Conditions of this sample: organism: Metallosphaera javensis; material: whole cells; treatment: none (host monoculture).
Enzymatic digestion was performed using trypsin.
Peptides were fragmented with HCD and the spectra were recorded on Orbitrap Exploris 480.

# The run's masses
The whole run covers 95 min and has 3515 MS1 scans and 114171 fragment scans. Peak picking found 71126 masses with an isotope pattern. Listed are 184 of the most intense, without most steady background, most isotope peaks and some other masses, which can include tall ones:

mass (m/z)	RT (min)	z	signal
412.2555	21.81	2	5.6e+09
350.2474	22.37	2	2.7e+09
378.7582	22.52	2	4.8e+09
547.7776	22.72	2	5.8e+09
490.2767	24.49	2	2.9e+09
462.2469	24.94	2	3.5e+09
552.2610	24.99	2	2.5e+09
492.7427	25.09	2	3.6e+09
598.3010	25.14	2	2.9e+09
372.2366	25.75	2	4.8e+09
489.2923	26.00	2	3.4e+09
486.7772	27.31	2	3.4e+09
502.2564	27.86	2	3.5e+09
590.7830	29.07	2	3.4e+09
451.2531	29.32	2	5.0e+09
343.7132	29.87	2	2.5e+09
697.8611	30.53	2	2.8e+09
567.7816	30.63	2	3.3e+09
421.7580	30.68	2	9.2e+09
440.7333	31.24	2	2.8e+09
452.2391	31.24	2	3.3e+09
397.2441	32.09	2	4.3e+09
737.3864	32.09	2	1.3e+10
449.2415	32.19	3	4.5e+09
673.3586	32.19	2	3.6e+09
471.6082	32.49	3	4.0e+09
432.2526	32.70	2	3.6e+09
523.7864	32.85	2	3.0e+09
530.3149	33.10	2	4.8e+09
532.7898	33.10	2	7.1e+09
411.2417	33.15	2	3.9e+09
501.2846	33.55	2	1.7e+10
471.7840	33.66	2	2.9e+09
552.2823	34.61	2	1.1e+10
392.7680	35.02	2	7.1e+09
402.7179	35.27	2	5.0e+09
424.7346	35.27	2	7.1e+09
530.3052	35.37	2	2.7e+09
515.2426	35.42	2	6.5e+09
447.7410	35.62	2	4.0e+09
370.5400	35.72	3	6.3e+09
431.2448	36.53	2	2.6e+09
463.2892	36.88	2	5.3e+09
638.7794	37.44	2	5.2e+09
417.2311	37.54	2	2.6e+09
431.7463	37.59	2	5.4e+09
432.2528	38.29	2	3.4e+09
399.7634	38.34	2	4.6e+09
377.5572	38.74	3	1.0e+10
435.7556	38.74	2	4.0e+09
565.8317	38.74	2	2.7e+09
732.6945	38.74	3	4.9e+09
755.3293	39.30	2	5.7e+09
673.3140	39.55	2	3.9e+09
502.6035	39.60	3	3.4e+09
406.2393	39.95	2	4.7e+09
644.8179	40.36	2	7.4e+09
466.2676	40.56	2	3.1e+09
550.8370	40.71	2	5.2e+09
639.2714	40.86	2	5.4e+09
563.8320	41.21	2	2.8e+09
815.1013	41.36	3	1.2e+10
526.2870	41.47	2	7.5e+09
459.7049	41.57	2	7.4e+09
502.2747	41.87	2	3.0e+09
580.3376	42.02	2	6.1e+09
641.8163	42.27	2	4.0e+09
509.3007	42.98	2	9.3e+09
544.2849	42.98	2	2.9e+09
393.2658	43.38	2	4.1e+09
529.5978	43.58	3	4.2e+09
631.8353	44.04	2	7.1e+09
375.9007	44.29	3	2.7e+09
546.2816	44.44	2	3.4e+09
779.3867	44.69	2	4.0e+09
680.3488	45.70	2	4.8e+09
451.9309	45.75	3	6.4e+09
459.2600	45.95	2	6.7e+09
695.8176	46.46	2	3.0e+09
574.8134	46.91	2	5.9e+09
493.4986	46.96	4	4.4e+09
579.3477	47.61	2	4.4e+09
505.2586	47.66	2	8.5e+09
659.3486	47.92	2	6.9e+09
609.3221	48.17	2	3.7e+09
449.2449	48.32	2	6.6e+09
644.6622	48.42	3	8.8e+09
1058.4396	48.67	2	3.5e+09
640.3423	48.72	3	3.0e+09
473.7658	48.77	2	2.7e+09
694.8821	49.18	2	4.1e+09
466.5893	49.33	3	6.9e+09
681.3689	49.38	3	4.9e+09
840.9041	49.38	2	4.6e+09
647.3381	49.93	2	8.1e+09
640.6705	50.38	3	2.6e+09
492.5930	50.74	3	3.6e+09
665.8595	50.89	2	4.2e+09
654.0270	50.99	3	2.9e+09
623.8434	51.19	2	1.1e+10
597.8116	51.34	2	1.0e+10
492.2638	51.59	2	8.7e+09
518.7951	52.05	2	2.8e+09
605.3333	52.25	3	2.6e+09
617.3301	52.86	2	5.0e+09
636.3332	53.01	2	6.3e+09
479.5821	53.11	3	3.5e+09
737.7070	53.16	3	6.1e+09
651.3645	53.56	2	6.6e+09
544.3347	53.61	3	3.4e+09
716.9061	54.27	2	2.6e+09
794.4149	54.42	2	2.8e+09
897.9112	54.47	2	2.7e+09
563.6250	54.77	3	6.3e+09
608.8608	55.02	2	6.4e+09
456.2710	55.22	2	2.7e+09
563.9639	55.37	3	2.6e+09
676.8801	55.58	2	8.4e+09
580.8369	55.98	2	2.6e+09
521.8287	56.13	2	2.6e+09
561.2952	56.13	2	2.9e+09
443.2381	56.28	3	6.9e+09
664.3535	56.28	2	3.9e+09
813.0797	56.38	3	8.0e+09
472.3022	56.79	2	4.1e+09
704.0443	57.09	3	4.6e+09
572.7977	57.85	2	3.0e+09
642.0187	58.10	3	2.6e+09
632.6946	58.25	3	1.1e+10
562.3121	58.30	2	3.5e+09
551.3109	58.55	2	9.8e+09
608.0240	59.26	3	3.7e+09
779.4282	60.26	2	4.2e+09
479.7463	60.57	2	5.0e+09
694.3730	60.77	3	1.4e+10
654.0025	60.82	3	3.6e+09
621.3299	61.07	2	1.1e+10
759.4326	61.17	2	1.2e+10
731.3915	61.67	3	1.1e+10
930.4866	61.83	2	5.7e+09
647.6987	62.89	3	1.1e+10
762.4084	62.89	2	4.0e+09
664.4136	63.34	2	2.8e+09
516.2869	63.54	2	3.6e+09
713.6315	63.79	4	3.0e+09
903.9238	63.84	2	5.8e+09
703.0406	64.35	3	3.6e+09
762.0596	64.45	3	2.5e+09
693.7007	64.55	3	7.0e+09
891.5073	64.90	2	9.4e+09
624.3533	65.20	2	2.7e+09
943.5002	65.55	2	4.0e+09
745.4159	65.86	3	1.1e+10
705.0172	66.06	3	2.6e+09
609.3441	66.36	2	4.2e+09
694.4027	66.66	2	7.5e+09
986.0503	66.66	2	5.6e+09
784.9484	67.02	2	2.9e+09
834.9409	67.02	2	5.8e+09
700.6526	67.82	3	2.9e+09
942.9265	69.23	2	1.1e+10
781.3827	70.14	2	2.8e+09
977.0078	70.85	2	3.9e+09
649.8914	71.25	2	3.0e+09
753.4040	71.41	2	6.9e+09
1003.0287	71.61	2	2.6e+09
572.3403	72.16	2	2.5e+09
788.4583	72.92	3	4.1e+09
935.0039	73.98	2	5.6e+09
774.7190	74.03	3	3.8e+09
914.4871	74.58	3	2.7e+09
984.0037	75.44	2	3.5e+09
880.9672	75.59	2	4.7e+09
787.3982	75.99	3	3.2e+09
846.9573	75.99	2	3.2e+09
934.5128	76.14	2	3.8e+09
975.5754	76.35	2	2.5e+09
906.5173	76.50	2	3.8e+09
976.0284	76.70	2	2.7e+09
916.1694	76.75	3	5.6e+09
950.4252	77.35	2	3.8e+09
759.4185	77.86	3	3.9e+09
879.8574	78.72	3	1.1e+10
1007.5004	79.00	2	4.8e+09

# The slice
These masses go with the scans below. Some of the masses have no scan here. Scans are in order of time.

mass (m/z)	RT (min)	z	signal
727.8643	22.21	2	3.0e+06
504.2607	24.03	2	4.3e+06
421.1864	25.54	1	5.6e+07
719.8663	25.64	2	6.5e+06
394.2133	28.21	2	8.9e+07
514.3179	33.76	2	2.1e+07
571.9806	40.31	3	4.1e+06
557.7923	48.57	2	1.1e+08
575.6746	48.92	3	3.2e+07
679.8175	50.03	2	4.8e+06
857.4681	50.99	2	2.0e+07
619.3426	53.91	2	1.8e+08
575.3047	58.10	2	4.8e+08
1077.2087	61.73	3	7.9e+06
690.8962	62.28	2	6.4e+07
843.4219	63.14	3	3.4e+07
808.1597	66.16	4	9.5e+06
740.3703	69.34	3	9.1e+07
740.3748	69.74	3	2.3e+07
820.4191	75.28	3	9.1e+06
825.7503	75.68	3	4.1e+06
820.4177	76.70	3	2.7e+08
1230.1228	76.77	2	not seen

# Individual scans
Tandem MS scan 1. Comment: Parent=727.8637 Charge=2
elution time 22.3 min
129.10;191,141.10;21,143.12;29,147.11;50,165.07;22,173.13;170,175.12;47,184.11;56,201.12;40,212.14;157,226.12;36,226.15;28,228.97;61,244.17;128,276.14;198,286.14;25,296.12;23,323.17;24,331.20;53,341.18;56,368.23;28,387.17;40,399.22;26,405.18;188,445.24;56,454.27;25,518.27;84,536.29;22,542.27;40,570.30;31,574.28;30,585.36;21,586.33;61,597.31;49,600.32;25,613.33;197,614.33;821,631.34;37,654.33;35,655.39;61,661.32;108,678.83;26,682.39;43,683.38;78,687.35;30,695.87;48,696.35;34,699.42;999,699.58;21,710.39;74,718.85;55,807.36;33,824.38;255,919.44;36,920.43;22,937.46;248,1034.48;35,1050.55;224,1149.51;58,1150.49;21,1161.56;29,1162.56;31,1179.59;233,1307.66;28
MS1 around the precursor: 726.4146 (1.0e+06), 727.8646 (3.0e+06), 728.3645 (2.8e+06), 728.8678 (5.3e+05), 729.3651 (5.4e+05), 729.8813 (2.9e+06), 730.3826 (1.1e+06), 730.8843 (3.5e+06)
Peptide candidates:
  M(+15.99)KEIIYSENSPK (high)
Peak assignments:
- 129.10: y1-H2O
- 147.11: y1
- 212.14: b2-CH4SO
- 226.15: y2-H2O
- 244.17: y2
- 276.14: b2
- 331.20: y3
- 341.18: b3-CH4SO
- 387.17: b3-H2O
- 405.18: b3
- 445.24: y4
- 454.27: b4-CH4SO
- 518.27: b4
- 574.28: y5
- 613.33: b5-H2O
- 631.34: b5
- 661.32: y6
- 695.87: parent-CH4SO++
- 807.36: y7-NH3
- 824.38: y7
- 920.43: y8-NH3
- 937.46: y8
- 1050.55: y9
- 1162.56: y10-NH3
- 1179.59: y10

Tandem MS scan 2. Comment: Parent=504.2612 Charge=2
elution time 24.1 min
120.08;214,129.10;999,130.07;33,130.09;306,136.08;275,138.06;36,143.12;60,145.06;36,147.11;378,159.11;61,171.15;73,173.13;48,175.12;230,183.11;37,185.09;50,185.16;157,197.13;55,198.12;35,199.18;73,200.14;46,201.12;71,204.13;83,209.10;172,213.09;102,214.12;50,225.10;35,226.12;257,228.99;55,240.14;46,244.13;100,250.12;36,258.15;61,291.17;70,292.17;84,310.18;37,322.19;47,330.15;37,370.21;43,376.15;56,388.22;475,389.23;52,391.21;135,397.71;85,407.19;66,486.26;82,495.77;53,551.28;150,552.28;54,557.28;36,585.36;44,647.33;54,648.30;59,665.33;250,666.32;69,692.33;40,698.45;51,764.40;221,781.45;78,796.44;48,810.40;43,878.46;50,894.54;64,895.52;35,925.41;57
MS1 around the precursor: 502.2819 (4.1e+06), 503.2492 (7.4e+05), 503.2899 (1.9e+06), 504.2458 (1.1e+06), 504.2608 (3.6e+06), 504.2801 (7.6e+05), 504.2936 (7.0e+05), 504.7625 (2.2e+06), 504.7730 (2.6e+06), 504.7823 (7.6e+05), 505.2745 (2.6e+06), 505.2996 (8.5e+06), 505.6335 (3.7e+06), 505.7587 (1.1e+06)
Peptide candidates:
  GSVVNYPSGK (high)
Peak assignments:
- 129.10: y1-H2O
- 130.09: y1-NH3
- 136.08: immonium Y
- 145.06: b2
- 147.11: y1
- 204.13: y2
- 226.12: b3-H2O
- 244.13: b3
- 291.17: y3
- 370.21: y4-H2O
- 388.22: y4
- 551.28: y5
- 648.30: y6-NH3
- 665.33: y6
- 764.40: y7

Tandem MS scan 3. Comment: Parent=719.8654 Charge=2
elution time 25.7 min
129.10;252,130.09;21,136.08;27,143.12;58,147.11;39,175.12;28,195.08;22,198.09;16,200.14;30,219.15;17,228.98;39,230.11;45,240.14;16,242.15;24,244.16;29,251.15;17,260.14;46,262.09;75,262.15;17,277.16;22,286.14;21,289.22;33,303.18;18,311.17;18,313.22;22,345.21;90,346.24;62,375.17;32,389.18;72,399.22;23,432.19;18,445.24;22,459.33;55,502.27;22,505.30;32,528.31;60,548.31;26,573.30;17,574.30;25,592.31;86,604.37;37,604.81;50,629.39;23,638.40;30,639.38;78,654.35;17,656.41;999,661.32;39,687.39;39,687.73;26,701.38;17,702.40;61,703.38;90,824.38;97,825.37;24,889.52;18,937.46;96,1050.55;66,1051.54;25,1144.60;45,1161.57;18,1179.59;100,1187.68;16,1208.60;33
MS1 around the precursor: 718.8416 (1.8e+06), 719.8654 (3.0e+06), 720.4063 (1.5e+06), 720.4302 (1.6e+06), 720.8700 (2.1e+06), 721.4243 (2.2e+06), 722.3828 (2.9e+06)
Relative to scan 1, the neutral mass is about 16.00 Da lighter. The peaks in common include that scan's y1, y2, y4, y6, y7, y8, y9 and y10. Shifted by that mass: that scan's b2 to 260.14, b3 to 389.18, b4 to 502.27.
Peptide candidates:
  MKEIIYSENSPK (high)
Peak assignments:
- 129.10: y1-H2O
- 130.09: y1-NH3
- 136.08: immonium Y
- 147.11: y1
- 244.16: y2
- 260.14: b2
- 389.18: b3
- 445.24: y4
- 502.27: b4
- 654.35: y11++
- 661.32: y6
- 824.38: y7
- 937.46: y8
- 1050.55: y9
- 1161.57: y10-H2O
- 1179.59: y10

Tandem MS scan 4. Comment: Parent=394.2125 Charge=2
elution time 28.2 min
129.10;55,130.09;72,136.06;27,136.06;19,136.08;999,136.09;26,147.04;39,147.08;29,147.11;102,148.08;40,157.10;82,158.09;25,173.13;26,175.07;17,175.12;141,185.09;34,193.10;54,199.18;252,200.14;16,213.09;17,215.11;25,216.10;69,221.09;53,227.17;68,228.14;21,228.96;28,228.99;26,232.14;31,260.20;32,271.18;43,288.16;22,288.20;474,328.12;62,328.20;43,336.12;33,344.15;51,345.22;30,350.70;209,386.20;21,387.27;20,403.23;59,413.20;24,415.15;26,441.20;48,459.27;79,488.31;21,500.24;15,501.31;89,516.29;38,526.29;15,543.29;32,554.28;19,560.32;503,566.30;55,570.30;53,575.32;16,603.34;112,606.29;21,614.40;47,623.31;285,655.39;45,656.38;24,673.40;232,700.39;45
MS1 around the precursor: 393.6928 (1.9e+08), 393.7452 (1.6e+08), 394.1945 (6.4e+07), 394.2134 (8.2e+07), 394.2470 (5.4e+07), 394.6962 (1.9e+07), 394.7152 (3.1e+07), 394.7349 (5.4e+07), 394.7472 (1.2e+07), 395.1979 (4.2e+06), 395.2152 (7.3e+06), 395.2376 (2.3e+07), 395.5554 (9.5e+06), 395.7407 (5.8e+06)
Peptide candidates:
  SPDDLIK (high)
Peak assignments:
- 129.10: y1-H2O
- 130.09: y1-NH3
- 147.11: y1
- 157.10: a2
- 185.09: b2
- 260.20: y2
- 350.70: y6++
- 415.15: b4
- 488.31: y4
- 603.34: y5
- 700.39: y6

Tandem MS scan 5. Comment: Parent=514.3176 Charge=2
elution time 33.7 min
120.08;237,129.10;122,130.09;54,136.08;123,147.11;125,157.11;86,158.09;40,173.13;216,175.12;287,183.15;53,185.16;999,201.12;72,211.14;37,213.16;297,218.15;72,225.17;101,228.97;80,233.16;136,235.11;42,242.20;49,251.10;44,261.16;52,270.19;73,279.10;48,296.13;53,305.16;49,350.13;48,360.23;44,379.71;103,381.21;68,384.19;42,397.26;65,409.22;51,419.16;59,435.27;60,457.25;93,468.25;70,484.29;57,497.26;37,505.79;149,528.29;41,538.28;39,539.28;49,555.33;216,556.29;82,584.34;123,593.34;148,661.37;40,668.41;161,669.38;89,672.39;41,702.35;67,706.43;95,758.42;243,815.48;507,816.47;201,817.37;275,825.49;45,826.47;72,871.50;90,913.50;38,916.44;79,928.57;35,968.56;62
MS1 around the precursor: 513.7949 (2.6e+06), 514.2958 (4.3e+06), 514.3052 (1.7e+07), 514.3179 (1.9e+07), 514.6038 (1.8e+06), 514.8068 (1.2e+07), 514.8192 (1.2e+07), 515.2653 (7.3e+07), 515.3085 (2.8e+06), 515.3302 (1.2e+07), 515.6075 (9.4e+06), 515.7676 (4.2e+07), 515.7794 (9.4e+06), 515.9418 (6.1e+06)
Peptide candidates: no confident match
Several fragments fit a peptide of similar m/z: RLPPEIFR [z=2] - y1 175.12, b2 270.19, y3 435.27, b5 593.34, y5 661.37, b6 706.43, y6 758.42, y7 871.50

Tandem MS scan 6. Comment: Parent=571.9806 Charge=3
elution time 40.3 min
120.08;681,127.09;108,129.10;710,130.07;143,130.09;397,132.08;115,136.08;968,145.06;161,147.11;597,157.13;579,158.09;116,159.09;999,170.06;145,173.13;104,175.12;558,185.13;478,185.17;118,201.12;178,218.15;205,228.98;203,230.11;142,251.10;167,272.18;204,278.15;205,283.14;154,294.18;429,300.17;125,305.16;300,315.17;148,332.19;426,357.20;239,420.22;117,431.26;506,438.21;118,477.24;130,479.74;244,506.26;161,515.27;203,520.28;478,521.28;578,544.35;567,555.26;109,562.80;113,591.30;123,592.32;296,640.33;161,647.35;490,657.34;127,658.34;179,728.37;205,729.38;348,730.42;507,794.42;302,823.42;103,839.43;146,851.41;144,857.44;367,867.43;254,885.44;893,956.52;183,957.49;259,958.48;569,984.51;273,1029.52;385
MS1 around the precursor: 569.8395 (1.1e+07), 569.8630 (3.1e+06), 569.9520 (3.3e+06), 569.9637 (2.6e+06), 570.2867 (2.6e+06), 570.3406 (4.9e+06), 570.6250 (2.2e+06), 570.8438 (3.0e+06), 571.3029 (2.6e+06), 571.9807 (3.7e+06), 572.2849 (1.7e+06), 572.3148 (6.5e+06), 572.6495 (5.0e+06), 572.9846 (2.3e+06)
Peptide candidates:
  SGTIRPGSEVWLVNAK (high)
Peak assignments:
- 129.10: y1-H2O
- 130.09: y1-NH3
- 145.06: b2
- 147.11: y1
- 159.09: immonium W
- 201.12: y2-NH3
- 218.15: y2
- 315.17: y3-NH3
- 332.19: y3
- 357.20: y6-NH3++
- 431.26: y4
- 544.35: y5
- 730.42: y6
- 867.43: b9-H2O
- 885.44: b9
- 956.52: a10
- 984.51: b10

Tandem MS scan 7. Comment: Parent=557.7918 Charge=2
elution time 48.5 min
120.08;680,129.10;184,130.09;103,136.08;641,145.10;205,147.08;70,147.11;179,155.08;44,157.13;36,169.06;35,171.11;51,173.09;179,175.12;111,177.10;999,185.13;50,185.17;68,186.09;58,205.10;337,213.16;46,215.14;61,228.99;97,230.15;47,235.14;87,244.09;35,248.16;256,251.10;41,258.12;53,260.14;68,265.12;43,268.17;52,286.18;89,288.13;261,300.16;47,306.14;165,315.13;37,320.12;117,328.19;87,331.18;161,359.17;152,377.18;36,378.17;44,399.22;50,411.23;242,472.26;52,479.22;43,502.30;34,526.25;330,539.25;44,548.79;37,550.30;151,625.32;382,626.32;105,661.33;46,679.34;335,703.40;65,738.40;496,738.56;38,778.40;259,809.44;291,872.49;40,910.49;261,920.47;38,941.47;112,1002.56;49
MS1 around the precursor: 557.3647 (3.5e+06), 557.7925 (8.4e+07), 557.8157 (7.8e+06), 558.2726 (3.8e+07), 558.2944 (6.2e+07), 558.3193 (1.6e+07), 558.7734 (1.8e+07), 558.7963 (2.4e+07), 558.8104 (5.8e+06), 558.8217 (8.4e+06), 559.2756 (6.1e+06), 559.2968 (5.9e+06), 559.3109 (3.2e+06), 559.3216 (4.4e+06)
Peptide candidates:
  GFTALVDYTK (high)
Peak assignments:
- 120.08: immonium F
- 129.10: y1-H2O
- 130.09: y1-NH3
- 136.08: immonium Y
- 145.10: internal-TA-CO
- 147.11: y1
- 155.08: internal-TA-H2O
- 157.13: internal-AL-CO
- 173.09: internal-TA
- 177.10: a2
- 185.13: internal-AL
- 185.17: internal-LV-CO
- 205.10: b2
- 213.16: internal-LV
- 230.15: y2-H2O
- 248.16: y2
- 265.12: internal-YT
- 268.17: internal-TAL-H2O
- 286.18: internal-TAL
- 288.13: b3-H2O
- 306.14: b3
- 328.19: internal-LVD
- 359.17: b4-H2O
- 377.18: b4
- 399.22: internal-ALVD
- 411.23: y3
- 472.26: b5-H2O
- 479.22: internal-VDYT
- 526.25: y4
- 548.79: parent-H2O++
- 625.32: y5
- 738.40: y6
- 809.44: y7
- 910.49: y8

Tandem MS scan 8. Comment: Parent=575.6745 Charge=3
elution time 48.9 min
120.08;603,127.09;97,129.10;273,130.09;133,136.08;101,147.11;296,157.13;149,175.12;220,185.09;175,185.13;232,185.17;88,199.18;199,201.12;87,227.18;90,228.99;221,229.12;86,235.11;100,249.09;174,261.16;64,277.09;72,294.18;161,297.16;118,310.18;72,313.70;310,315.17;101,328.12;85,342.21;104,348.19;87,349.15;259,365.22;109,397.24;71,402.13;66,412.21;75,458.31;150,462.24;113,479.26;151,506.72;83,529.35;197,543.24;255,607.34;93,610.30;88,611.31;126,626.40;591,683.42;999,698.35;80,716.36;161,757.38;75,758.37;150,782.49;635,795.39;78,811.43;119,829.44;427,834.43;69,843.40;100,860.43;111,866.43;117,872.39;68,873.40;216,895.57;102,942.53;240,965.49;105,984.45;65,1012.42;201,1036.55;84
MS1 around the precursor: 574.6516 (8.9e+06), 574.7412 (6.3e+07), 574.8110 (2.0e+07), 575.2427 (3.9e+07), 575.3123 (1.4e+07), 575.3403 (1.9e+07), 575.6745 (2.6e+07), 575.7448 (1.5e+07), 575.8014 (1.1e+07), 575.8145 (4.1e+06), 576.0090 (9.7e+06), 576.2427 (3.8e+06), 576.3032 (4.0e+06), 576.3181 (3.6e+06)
Peptide candidates:
  SKGVGEASLIVGPAAIVR at M+1 (high)
Peak assignments:
- 157.13: internal-AI-CO
- 175.12: y1
- 185.13: internal-AI
- 199.18: internal-LI-CO
- 201.12: internal-SL
- 227.18: internal-LI
- 297.16: internal-GPAA
- 313.70: y6++
- 315.17: b7++
- 342.21: y7++
- 458.31: y4
- 529.35: y5
- 626.40: y6
- 683.42: y7
- 698.35: b8-H2O
- 716.36: b8
- 782.49: y8
- 811.43: b9-H2O
- 829.44: b9
- 895.57: y9
- 942.53: b10

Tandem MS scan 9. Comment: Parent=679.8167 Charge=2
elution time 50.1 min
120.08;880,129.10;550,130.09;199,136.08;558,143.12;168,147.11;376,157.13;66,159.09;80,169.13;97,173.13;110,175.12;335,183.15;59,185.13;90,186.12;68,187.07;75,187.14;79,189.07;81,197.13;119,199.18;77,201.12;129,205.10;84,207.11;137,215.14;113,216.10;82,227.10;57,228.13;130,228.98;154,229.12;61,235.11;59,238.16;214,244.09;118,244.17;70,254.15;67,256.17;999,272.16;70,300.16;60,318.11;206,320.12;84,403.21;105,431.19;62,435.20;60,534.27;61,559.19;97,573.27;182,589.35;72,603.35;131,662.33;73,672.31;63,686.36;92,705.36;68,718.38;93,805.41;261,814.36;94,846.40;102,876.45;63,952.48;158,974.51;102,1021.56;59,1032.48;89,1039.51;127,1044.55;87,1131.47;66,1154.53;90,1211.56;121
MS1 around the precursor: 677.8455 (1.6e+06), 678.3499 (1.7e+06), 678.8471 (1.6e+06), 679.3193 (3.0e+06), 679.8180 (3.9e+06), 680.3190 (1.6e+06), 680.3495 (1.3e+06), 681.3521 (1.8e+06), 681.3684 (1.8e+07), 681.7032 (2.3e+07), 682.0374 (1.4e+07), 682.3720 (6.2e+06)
Peptide candidates:
  FGDSFSDSLVER (high)
Peak assignments:
- 120.08: immonium F
- 175.12: y1
- 205.10: b2
- 320.12: b3
- 403.21: y7++
- 603.35: y5
- 718.38: y6
- 805.41: y7
- 952.48: y8
- 1039.51: y9
- 1154.53: y10
- 1211.56: y11

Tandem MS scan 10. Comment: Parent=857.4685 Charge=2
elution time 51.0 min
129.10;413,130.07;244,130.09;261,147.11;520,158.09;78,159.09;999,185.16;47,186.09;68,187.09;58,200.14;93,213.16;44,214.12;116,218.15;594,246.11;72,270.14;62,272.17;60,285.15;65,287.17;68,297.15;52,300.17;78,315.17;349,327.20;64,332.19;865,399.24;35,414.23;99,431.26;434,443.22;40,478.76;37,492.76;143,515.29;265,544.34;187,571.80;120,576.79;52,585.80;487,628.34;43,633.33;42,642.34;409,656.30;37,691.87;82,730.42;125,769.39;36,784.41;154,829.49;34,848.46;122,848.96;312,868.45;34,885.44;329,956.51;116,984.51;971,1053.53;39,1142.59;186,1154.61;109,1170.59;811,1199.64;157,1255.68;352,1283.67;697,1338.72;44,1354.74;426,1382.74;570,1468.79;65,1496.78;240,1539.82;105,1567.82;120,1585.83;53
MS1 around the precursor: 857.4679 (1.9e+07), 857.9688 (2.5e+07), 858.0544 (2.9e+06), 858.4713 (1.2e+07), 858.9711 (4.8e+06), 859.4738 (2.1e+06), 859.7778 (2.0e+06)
The same neutral mass as scan 6, in a different charge state, but 11 min later. Shared peaks include scan 6's b9, b10, y1, y2, y3, y4, y5 and y6.
Peptide candidates:
  SGTIRPGSEVWLVNAK (high)
Peak assignments:
- 129.10: y1-H2O
- 130.09: y1-NH3
- 147.11: y1
- 158.09: internal-NA-CO
- 159.09: immonium W
- 185.16: internal-LV-CO
- 186.09: internal-NA
- 200.14: y2-H2O
- 213.16: internal-LV
- 214.12: internal-VN
- 218.15: y2
- 246.11: b3
- 272.17: internal-WL-CO
- 285.15: internal-VNA
- 300.17: internal-WL
- 315.17: y3-NH3
- 327.20: internal-LVN
- 332.19: y3
- 399.24: internal-VWL
- 414.23: y4-NH3
- 431.26: y4
- 443.22: b9++
- 492.76: b10++
- 515.29: b5
- 544.34: y5
- 576.79: b11-H2O++
- 585.80: b11++
- 633.33: b12-H2O++
- 642.34: b12++
- 656.30: internal-PGSEVW
- 691.87: b13++
- 730.42: y6
- 784.41: b15++
- 829.49: y7
- 848.46: parent-H2O++
- 848.96: parent-NH3++
- 885.44: b9
- 956.51: a10
- 984.51: b10
- 1142.59: a11
- 1170.59: b11
- 1199.64: y11
- 1255.68: a12
- 1283.67: b12
- 1338.72: y12-NH3
- 1354.74: a13
- 1382.74: b13
- 1468.79: a14
- 1496.78: b14
- 1539.82: a15
- 1567.82: b15

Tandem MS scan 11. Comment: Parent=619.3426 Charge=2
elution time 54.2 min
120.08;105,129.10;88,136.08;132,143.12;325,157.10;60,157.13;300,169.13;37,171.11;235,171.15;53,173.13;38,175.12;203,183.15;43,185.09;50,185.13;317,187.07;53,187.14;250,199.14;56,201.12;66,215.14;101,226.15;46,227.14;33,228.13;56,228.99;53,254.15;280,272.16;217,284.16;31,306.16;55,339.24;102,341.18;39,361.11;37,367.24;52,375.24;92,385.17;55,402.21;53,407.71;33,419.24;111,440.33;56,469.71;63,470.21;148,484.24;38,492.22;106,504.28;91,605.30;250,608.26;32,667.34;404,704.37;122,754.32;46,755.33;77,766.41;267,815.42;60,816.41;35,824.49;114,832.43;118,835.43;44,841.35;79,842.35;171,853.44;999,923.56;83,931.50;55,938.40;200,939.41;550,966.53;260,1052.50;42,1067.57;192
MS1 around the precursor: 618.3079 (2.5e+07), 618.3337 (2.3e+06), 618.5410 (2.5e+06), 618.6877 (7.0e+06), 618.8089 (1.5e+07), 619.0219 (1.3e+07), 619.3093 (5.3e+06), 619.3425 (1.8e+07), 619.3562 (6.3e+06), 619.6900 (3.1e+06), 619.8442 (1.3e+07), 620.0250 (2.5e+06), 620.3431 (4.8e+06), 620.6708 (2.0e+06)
Peptide candidates:
  GLTLSVYESIR (high)
Peak assignments:
- 136.08: immonium Y
- 143.12: a2
- 171.11: b2
- 173.13: internal-LS-CO
- 175.12: y1
- 187.14: internal-LT-CO
- 201.12: internal-LS
- 215.14: internal-LT
- 254.15: b3-H2O
- 272.16: b3
- 367.24: b4-H2O
- 375.24: y3
- 504.28: y4
- 667.34: y5
- 766.41: y6
- 835.43: y7-H2O
- 853.44: y7
- 966.53: y8
- 1067.57: y9

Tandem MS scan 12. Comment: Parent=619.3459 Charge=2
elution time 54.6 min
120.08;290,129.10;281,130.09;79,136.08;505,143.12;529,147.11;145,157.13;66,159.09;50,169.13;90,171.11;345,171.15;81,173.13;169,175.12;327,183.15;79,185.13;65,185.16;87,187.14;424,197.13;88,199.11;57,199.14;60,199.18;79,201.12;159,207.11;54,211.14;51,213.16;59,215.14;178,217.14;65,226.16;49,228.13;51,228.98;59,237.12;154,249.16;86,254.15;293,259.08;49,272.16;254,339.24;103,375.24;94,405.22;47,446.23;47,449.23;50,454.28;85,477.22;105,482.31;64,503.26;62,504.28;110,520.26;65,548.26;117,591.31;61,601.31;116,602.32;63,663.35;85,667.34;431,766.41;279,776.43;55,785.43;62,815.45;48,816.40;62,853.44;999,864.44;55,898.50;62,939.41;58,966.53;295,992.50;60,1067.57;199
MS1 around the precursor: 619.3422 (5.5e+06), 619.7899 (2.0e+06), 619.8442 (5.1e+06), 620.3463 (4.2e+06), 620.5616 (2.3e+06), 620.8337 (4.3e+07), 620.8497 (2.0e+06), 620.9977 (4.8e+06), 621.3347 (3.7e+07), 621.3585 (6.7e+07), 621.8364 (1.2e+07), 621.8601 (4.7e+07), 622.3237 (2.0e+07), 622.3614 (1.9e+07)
The same precursor as scan 11 and at about the same time. Shared peaks include scan 11's y1, y3, y4, y5, y6, y7, y8 and y9.
Peptide candidates:
  GLTLSVYESIR (high)
Peak assignments:
- 136.08: immonium Y
- 143.12: a2
- 171.11: b2
- 173.13: internal-LS-CO
- 175.12: y1
- 187.14: internal-LT-CO
- 197.13: internal-LT-H2O
- 201.12: internal-LS
- 215.14: internal-LT
- 254.15: b3-H2O
- 272.16: b3
- 375.24: y3
- 504.28: y4
- 667.34: y5
- 766.41: y6
- 853.44: y7
- 966.53: y8
- 1067.57: y9

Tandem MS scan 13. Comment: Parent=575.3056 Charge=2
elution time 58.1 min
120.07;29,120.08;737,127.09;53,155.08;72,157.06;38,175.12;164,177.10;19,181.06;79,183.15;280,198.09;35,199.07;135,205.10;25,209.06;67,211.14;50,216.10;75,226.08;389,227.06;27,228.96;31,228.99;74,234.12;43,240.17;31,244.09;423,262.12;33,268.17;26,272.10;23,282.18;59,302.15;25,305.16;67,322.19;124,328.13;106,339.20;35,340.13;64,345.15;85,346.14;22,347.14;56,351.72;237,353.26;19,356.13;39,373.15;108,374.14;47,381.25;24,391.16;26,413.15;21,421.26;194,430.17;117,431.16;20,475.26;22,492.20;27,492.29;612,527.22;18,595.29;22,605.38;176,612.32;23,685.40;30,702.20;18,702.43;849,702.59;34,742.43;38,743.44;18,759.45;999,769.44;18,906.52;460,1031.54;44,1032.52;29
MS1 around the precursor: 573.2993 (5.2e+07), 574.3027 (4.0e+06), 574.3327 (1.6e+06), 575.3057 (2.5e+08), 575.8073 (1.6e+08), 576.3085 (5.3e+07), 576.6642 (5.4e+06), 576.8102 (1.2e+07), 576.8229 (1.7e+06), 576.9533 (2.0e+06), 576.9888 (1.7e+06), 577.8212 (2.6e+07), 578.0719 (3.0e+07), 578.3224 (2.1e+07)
Peptide candidates:
  ENFGPIAVFR (high)
Peak assignments:
- 120.08: immonium F
- 127.09: internal-GP-CO
- 155.08: internal-GP
- 175.12: y1
- 177.10: internal-FG-CO
- 183.15: internal-PI-CO
- 205.10: internal-FG
- 211.14: internal-PI
- 216.10: a2
- 226.08: b2-H2O
- 227.06: b2-NH3
- 234.12: internal-NF-CO
- 244.09: b2
- 262.12: internal-NF
- 268.17: internal-GPI
- 282.18: internal-PIA
- 302.15: internal-FGP
- 305.16: y2-NH3
- 322.19: y2
- 339.20: internal-GPIA
- 351.72: y6++
- 373.15: b3-H2O
- 374.14: b3-NH3
- 381.25: internal-PIAV
- 391.16: b3
- 421.26: y3
- 430.17: b4-H2O
- 475.26: y4-NH3
- 492.29: y4
- 527.22: b5-H2O
- 605.38: y5
- 685.40: y6-NH3
- 702.43: y6
- 742.43: y7-NH3
- 759.45: y7
- 906.52: y8

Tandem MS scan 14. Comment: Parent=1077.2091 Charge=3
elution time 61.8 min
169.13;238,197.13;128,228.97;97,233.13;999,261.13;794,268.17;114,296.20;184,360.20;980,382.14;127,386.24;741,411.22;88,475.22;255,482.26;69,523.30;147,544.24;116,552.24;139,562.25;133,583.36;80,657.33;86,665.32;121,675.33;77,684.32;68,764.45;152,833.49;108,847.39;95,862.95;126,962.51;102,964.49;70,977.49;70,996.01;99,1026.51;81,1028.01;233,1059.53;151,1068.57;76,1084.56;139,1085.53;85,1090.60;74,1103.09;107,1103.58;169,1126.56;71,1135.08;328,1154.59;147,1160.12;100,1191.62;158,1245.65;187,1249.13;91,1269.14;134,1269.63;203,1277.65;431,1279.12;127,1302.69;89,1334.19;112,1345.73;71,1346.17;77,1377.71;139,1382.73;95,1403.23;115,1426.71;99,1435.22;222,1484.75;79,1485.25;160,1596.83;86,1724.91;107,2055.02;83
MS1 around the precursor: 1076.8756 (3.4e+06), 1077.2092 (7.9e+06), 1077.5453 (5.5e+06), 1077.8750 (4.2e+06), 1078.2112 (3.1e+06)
Peptide candidates:
  M(+15.99)LVDSLGDITITNDGATILDKMDLQHPTGK at M+1 (high)
Peak assignments:
- 197.13: b2-CH4SO
- 233.13: a2
- 261.13: b2
- 296.20: b3-CH4SO
- 360.20: b3
- 411.22: b4-CH4SO
- 475.22: b4
- 544.24: b5-H2O
- 562.25: b5
- 657.33: b6-H2O
- 675.33: b6
- 847.39: b8
- 862.95: y16++
- 977.49: y18++
- 1026.51: y9
- 1028.01: y19++
- 1084.56: y20++
- 1126.56: y21-NH3++
- 1135.08: y21++
- 1154.59: y10
- 1191.62: y22++
- 1249.13: y23++
- 1269.14: y24-NH3++
- 1269.63: y11
- 1277.65: y24++
- 1334.19: y25++
- 1377.71: y26++
- 1382.73: y12
- 1426.71: y27-NH3++
- 1435.22: y27++
- 1484.75: y28++
- 1485.25: y28++ isotope
- 1596.83: y14
- 1724.91: y16
- 2055.02: y19

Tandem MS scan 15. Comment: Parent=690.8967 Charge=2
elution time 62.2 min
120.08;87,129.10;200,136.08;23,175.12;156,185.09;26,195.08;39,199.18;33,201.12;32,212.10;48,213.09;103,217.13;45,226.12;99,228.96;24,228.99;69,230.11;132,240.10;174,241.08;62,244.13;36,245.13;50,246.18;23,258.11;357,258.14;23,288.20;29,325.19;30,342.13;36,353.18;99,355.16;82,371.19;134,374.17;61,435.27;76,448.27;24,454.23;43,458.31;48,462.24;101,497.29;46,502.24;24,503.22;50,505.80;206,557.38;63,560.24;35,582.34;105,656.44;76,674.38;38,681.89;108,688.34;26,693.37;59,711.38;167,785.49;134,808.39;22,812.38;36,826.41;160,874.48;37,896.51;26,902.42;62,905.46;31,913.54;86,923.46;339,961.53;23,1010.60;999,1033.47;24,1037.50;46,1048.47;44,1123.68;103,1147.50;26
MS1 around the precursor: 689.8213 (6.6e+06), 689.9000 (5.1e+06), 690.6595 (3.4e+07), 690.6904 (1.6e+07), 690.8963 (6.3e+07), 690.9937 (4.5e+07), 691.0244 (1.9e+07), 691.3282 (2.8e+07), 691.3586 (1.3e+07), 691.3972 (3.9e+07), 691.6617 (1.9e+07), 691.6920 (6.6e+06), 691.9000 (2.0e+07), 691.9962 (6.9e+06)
Peptide candidates:
  QEIPQEVVGLLR (high)
Peak assignments:
- 175.12: y1
- 226.12: internal-PQ
- 230.11: a2
- 240.10: b2-H2O
- 241.08: b2-NH3
- 258.11: b2
- 288.20: y2
- 353.18: b3-H2O
- 355.16: internal-PQE
- 371.19: b3
- 448.27: y8-H2O++
- 454.23: internal-PQEV
- 458.31: y4
- 497.29: y9-NH3++
- 505.80: y9++
- 557.38: y5
- 656.44: y6
- 681.89: parent-H2O++
- 785.49: y7
- 896.51: y8-NH3
- 913.54: y8
- 1010.60: y9
- 1123.68: y10

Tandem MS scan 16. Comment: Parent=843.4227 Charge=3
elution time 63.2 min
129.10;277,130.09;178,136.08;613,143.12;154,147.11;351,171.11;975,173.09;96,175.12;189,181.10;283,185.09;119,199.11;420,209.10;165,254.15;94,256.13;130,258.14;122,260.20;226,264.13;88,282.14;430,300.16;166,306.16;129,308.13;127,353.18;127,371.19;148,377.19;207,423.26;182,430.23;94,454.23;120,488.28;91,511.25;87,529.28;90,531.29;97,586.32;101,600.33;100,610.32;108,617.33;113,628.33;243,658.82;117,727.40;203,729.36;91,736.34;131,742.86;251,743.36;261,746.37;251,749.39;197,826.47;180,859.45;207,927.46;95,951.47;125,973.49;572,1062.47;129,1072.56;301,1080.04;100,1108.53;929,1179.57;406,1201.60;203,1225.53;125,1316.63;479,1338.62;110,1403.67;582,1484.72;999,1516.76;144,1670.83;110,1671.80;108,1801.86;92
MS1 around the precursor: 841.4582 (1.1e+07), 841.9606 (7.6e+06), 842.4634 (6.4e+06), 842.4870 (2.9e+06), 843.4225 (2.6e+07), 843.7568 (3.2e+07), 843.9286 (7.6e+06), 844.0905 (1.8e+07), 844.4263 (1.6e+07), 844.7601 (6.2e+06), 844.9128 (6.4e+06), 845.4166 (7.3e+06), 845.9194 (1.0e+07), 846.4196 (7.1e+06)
Peptide candidates:
  PTTATGVVMSVPAHAP(+15.99)FDYFYLK (high)
Peak assignments:
- 129.10: y1-H2O
- 130.09: y1-NH3
- 136.08: immonium Y
- 147.11: y1
- 171.11: a2
- 173.09: internal-TA
- 181.10: b2-H2O
- 185.09: internal-AP(+15.99)
- 199.11: b2
- 209.10: internal-AH
- 258.14: internal-TGV
- 260.20: y2
- 282.14: b3-H2O
- 300.16: b3
- 306.16: internal-PAH
- 353.18: b4-H2O
- 377.19: internal-PAHA
- 423.26: y3
- 454.23: b5-H2O
- 511.25: b6-H2O
- 600.33: a7
- 610.32: b7-H2O
- 628.33: b7
- 658.82: y10++
- 727.40: b8
- 742.86: y12++
- 743.36: y12++ isotope
- 927.46: b10-H2O
- 1108.53: y8
- 1179.57: y9
- 1316.63: y10
- 1484.72: y12
- 1670.83: y14
- 1801.86: y15

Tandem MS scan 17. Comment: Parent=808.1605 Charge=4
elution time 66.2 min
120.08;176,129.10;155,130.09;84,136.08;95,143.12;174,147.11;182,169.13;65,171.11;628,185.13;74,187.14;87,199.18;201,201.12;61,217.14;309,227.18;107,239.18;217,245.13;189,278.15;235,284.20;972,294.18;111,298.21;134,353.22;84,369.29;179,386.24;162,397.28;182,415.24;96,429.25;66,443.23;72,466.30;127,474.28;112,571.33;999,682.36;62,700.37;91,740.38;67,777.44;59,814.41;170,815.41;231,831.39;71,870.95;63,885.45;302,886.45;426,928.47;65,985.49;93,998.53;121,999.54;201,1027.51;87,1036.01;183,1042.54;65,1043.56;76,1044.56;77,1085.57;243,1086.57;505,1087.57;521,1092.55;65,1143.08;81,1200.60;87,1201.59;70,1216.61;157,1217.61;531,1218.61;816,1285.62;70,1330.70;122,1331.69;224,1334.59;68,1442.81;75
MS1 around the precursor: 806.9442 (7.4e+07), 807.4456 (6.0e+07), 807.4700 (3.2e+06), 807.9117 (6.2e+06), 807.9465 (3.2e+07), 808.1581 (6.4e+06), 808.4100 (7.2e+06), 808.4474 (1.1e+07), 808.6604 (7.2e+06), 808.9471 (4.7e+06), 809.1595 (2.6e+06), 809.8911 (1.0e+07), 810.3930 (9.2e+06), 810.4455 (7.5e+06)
Peptide candidates:
  MLVDSLGDITITNDGATILDKM(+15.99)DLQHPTGK at M+1 (fairly high)
Peak assignments:
- 129.10: y1-H2O
- 130.09: y1-NH3
- 147.11: y1
- 217.14: a2
- 245.13: b2
- 831.39: b8
- 870.95: y16++
- 928.47: y17++
- 985.49: y18++
- 1027.51: b10-H2O
- 1036.01: y19++
- 1092.55: y20++
- 1143.08: y21++
- 1285.62: y11

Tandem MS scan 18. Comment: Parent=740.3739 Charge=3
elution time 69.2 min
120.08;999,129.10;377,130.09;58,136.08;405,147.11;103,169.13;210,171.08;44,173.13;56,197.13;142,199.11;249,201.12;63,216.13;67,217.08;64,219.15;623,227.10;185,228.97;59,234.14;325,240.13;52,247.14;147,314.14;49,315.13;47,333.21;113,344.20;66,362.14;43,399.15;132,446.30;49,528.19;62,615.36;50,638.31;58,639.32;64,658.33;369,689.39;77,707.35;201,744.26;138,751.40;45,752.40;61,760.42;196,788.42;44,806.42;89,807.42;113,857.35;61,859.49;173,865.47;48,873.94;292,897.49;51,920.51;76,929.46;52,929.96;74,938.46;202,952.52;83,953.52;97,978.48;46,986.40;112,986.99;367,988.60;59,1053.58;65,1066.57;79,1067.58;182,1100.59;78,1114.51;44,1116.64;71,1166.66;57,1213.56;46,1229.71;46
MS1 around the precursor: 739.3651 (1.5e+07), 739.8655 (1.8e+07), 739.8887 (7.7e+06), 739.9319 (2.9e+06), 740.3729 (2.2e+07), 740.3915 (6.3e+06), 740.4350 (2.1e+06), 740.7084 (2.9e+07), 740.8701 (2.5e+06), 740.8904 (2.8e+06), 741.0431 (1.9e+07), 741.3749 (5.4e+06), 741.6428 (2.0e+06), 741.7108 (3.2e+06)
Peptide candidates:
  VFPEGDETDLEKVANELVSK (high)
Peak assignments:
- 120.08: immonium F
- 129.10: y1-H2O
- 130.09: y1-NH3
- 147.11: y1
- 199.11: internal-PE-CO
- 216.13: y2-H2O
- 219.15: a2
- 227.10: internal-PE
- 234.14: y2
- 247.14: b2
- 315.13: internal-ANE
- 333.21: y3
- 344.20: b3
- 399.15: internal-PEGD
- 446.30: y4
- 528.19: internal-PEGDE
- 615.36: y11++
- 658.33: y18+++
- 689.39: y6
- 760.42: y7
- 859.49: y8
- 873.94: y16++
- 929.46: y17-H2O++
- 929.96: y17-NH3++
- 938.46: y17++
- 978.48: y18-NH3++
- 986.99: y18++
- 1229.71: y11
Probable second peptide in the scan: TDPVFIVPQFGMK [z=2] - b2 217.08, b3 314.14, y6 707.35, y7 806.42, y9 1066.57

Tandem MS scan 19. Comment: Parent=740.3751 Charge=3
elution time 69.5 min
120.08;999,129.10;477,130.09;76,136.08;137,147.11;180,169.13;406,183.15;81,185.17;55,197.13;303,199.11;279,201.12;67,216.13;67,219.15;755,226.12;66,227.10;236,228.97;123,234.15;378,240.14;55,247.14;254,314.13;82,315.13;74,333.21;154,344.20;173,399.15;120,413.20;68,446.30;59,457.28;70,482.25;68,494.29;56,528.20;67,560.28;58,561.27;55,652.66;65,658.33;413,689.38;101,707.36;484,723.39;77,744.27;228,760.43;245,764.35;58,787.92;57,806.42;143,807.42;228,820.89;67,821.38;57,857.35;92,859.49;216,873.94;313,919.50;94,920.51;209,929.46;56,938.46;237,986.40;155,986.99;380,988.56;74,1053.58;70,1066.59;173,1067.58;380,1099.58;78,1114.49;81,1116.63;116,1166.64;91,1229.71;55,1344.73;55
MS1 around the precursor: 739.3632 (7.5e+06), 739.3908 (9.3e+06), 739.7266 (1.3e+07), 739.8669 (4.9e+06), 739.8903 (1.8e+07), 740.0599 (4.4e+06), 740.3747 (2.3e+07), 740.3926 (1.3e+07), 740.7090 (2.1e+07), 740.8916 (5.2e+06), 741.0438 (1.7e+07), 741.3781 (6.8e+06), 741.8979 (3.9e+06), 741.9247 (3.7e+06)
Same precursor as scan 18 and at about the same time. The peaks in common include scan 18's y6, y7, y8, y11, y16++, y17++, y18++ and y18+++.
Peptide candidates:
  VFPEGDETDLEKVANELVSK (high)
Peak assignments:
- 120.08: immonium F
- 129.10: y1-H2O
- 130.09: y1-NH3
- 147.11: y1
- 199.11: internal-PE-CO
- 216.13: y2-H2O
- 219.15: a2
- 227.10: internal-PE
- 234.15: y2
- 247.14: b2
- 333.21: y3
- 344.20: b3
- 399.15: internal-PEGD
- 446.30: y4
- 494.29: y9++
- 528.20: internal-PEGDE
- 658.33: y18+++
- 689.38: y6
- 723.39: y13++
- 760.43: y7
- 787.92: y14++
- 859.49: y8
- 873.94: y16++
- 929.46: y17-H2O++
- 938.46: y17++
- 986.99: y18++
- 1116.63: y10
- 1229.71: y11
- 1344.73: y12
Probable second peptide in the scan: TDPVFIVPQFGMK [z=2] - b3 314.13, b4 413.20, y4 482.25, y6 707.36, y7 806.42, y8 919.50

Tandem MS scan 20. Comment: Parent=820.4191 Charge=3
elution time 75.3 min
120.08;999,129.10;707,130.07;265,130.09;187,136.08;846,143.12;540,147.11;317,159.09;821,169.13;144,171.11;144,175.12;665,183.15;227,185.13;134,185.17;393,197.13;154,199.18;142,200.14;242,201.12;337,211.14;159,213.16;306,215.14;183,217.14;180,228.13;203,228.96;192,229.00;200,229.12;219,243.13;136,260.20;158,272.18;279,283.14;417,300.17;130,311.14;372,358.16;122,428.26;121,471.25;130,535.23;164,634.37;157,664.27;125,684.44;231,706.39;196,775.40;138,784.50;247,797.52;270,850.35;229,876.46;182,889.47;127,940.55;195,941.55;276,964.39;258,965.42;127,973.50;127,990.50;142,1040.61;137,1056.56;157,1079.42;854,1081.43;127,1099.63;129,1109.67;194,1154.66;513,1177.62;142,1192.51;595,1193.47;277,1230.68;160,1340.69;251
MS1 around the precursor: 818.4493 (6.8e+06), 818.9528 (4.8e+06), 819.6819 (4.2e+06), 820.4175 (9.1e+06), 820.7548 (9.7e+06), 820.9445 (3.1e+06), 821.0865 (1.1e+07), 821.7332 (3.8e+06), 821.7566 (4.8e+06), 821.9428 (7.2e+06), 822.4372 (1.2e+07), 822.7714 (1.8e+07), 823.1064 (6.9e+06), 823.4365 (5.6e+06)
Peptide candidates:
  IK(+14.02)VLTDLWGNILDNWENMDR (low)
  IKVLTD(+14.02)LWGNILDNWENMDR (very low)
The doubt is over which residue is modified.
Peak assignments (first sequence):
- 159.09: immonium W
- 169.13: b3-H2O++
- 175.12: y1
- 535.23: y4
- 634.37: b11++
- 664.27: y5
- 684.44: b6
- 797.52: b7
- 850.35: y6
- 889.47: b15-H2O++
- 964.39: y7
- 1040.61: b9
- 1079.42: y8
- 1154.66: b10
- 1192.51: y9

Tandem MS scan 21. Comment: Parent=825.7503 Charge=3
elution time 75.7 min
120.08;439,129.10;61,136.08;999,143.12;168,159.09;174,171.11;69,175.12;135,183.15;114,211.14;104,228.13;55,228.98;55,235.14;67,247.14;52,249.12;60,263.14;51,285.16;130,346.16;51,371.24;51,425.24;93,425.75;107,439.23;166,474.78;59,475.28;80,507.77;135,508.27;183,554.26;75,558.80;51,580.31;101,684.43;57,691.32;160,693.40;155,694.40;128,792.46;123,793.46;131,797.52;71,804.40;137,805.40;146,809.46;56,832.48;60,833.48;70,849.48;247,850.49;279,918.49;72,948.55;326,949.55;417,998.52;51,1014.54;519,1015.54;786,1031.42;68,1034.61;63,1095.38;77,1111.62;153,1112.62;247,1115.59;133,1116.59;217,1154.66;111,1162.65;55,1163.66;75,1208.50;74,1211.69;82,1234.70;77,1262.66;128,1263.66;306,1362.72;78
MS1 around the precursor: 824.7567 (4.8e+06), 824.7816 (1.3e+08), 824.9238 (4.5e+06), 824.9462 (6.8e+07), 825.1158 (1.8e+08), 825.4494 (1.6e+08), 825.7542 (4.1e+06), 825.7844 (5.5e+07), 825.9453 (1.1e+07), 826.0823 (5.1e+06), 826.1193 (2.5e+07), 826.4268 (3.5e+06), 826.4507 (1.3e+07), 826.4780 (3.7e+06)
Peptide candidates:
  IK(+14.02)VLTDLWGNILDNWENM(+15.99)DR (very low)
  IKVLTD(+14.02)LWGNILDNWENM(+15.99)DR (very low)
  IK(+14.02)VLTDLWGNILDNW(+15.99)ENMDR (very low)
The doubt is over which residue is modified.
Peak assignments (first sequence):
- 159.09: immonium W
- 175.12: y1
- 684.43: b6
- 797.52: b7
- 1031.42: y8-CH4SO
- 1154.66: b10
- 1208.50: y9

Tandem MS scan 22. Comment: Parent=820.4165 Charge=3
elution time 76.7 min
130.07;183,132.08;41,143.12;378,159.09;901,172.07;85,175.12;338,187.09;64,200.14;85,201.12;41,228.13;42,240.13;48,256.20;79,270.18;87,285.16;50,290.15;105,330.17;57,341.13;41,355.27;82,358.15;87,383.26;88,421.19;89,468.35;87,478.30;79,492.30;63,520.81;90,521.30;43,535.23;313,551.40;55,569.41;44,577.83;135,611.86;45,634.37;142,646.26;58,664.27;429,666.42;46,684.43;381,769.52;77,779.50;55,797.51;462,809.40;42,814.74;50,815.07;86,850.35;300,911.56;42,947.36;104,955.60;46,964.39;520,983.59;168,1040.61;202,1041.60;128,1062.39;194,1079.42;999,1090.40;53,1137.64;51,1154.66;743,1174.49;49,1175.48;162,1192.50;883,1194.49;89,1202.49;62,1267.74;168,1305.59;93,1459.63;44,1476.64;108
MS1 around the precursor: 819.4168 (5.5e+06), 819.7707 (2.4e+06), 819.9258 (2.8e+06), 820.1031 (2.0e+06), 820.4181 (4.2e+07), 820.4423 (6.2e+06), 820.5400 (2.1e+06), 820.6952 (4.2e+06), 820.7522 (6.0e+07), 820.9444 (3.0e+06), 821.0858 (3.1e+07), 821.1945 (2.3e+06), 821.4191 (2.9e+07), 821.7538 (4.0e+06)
Peptide candidates:
  IK(+14.02)VLTDLWGNILDNWENMDR (fairly high)
Peak assignments:
- 159.09: immonium W
- 172.07: internal-GN
- 175.12: y1
- 200.14: internal-NI-CO
- 228.13: internal-NI
- 256.20: b2
- 285.16: internal-GNI
- 290.15: y2
- 330.17: internal-LTD
- 355.27: b3
- 358.15: internal-WGN
- 421.19: y3
- 468.35: b4
- 492.30: b8++
- 520.81: b9++
- 535.23: y4
- 551.40: b5-H2O
- 569.41: b5
- 577.83: b10++
- 634.37: b11++
- 646.26: y5-H2O
- 664.27: y5
- 666.42: b6-H2O
- 684.43: b6
- 779.50: b7-H2O
- 797.51: b7
- 814.74: parent-NH3+++
- 815.07: parent-NH3+++ isotope
- 850.35: y6
- 947.36: y7-NH3
- 955.60: a8
- 964.39: y7
- 983.59: b8
- 1040.61: b9
- 1062.39: y8-NH3
- 1079.42: y8
- 1137.64: b10-NH3
- 1154.66: b10
- 1174.49: y9-H2O
- 1175.48: y9-NH3
- 1192.50: y9
- 1267.74: b11
- 1305.59: y10
- 1459.63: y12-NH3
- 1476.64: y12

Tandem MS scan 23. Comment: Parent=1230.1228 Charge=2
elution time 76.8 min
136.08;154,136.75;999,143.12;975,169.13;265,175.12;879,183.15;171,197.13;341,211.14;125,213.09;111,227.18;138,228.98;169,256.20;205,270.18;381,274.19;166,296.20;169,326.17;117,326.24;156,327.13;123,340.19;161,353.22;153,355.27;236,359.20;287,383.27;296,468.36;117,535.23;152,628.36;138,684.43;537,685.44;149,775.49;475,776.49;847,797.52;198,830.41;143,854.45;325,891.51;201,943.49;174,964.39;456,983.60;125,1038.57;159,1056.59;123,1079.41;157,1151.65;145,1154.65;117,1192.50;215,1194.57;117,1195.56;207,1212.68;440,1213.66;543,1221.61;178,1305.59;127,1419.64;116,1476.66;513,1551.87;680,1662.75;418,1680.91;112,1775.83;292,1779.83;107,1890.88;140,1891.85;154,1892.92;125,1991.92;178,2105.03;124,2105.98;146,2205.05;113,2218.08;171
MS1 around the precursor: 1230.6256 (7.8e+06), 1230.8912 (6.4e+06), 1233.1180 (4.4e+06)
Same neutral mass as scan 22, at another charge and at about the same time. The peaks in common include scan 22's b10, y1, y4, y7, y8, y9, y10 and y12.
Peptide candidates:
  IK(+14.02)VLTDLWGNILDNWENMDR (fairly high)
Peak assignments:
- 175.12: y1
- 256.20: b2
- 355.27: b3
- 468.36: b4
- 535.23: y4
- 684.43: b6
- 797.52: b7
- 964.39: y7
- 983.60: b8
- 1079.41: y8
- 1154.65: b10
- 1192.50: y9
- 1221.61: parent-NH3++
- 1305.59: y10
- 1419.64: y11
- 1476.66: y12
- 1662.75: y13
- 1775.83: y14
- 1991.92: y16

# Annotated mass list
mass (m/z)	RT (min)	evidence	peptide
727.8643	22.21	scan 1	M(+15.99)KEIIYSENSPK
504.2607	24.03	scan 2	GSVVNYPSGK
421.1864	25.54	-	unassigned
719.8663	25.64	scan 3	MKEIIYSENSPK
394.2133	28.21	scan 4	SPDDLIK
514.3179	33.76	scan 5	unassigned
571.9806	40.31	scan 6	SGTIRPGSEVWLVNAK
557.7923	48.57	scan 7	GFTALVDYTK
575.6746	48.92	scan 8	SKGVGEASLIVGPAAIVR at M+1
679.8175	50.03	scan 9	FGDSFSDSLVER
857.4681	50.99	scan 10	SGTIRPGSEVWLVNAK
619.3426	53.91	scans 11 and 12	GLTLSVYESIR
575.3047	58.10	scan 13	ENFGPIAVFR
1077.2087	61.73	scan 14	M(+15.99)LVDSLGDITITNDGATILDKMDLQHPTGK at M+1
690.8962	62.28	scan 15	QEIPQEVVGLLR
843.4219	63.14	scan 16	PTTATGVVMSVPAHAP(+15.99)FDYFYLK
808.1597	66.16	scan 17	MLVDSLGDITITNDGATILDKM(+15.99)DLQHPTGK at M+1
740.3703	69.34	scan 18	VFPEGDETDLEKVANELVSK
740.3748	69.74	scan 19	VFPEGDETDLEKVANELVSK
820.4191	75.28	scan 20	IK(+14.02)VLTDLWGNILDNWENMDR (site uncertain)
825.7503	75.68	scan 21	IK(+14.02)VLTDLWGNILDNWENM(+15.99)DR (only a guess)
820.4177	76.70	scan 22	IK(+14.02)VLTDLWGNILDNWENMDR
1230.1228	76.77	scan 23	IK(+14.02)VLTDLWGNILDNWENMDR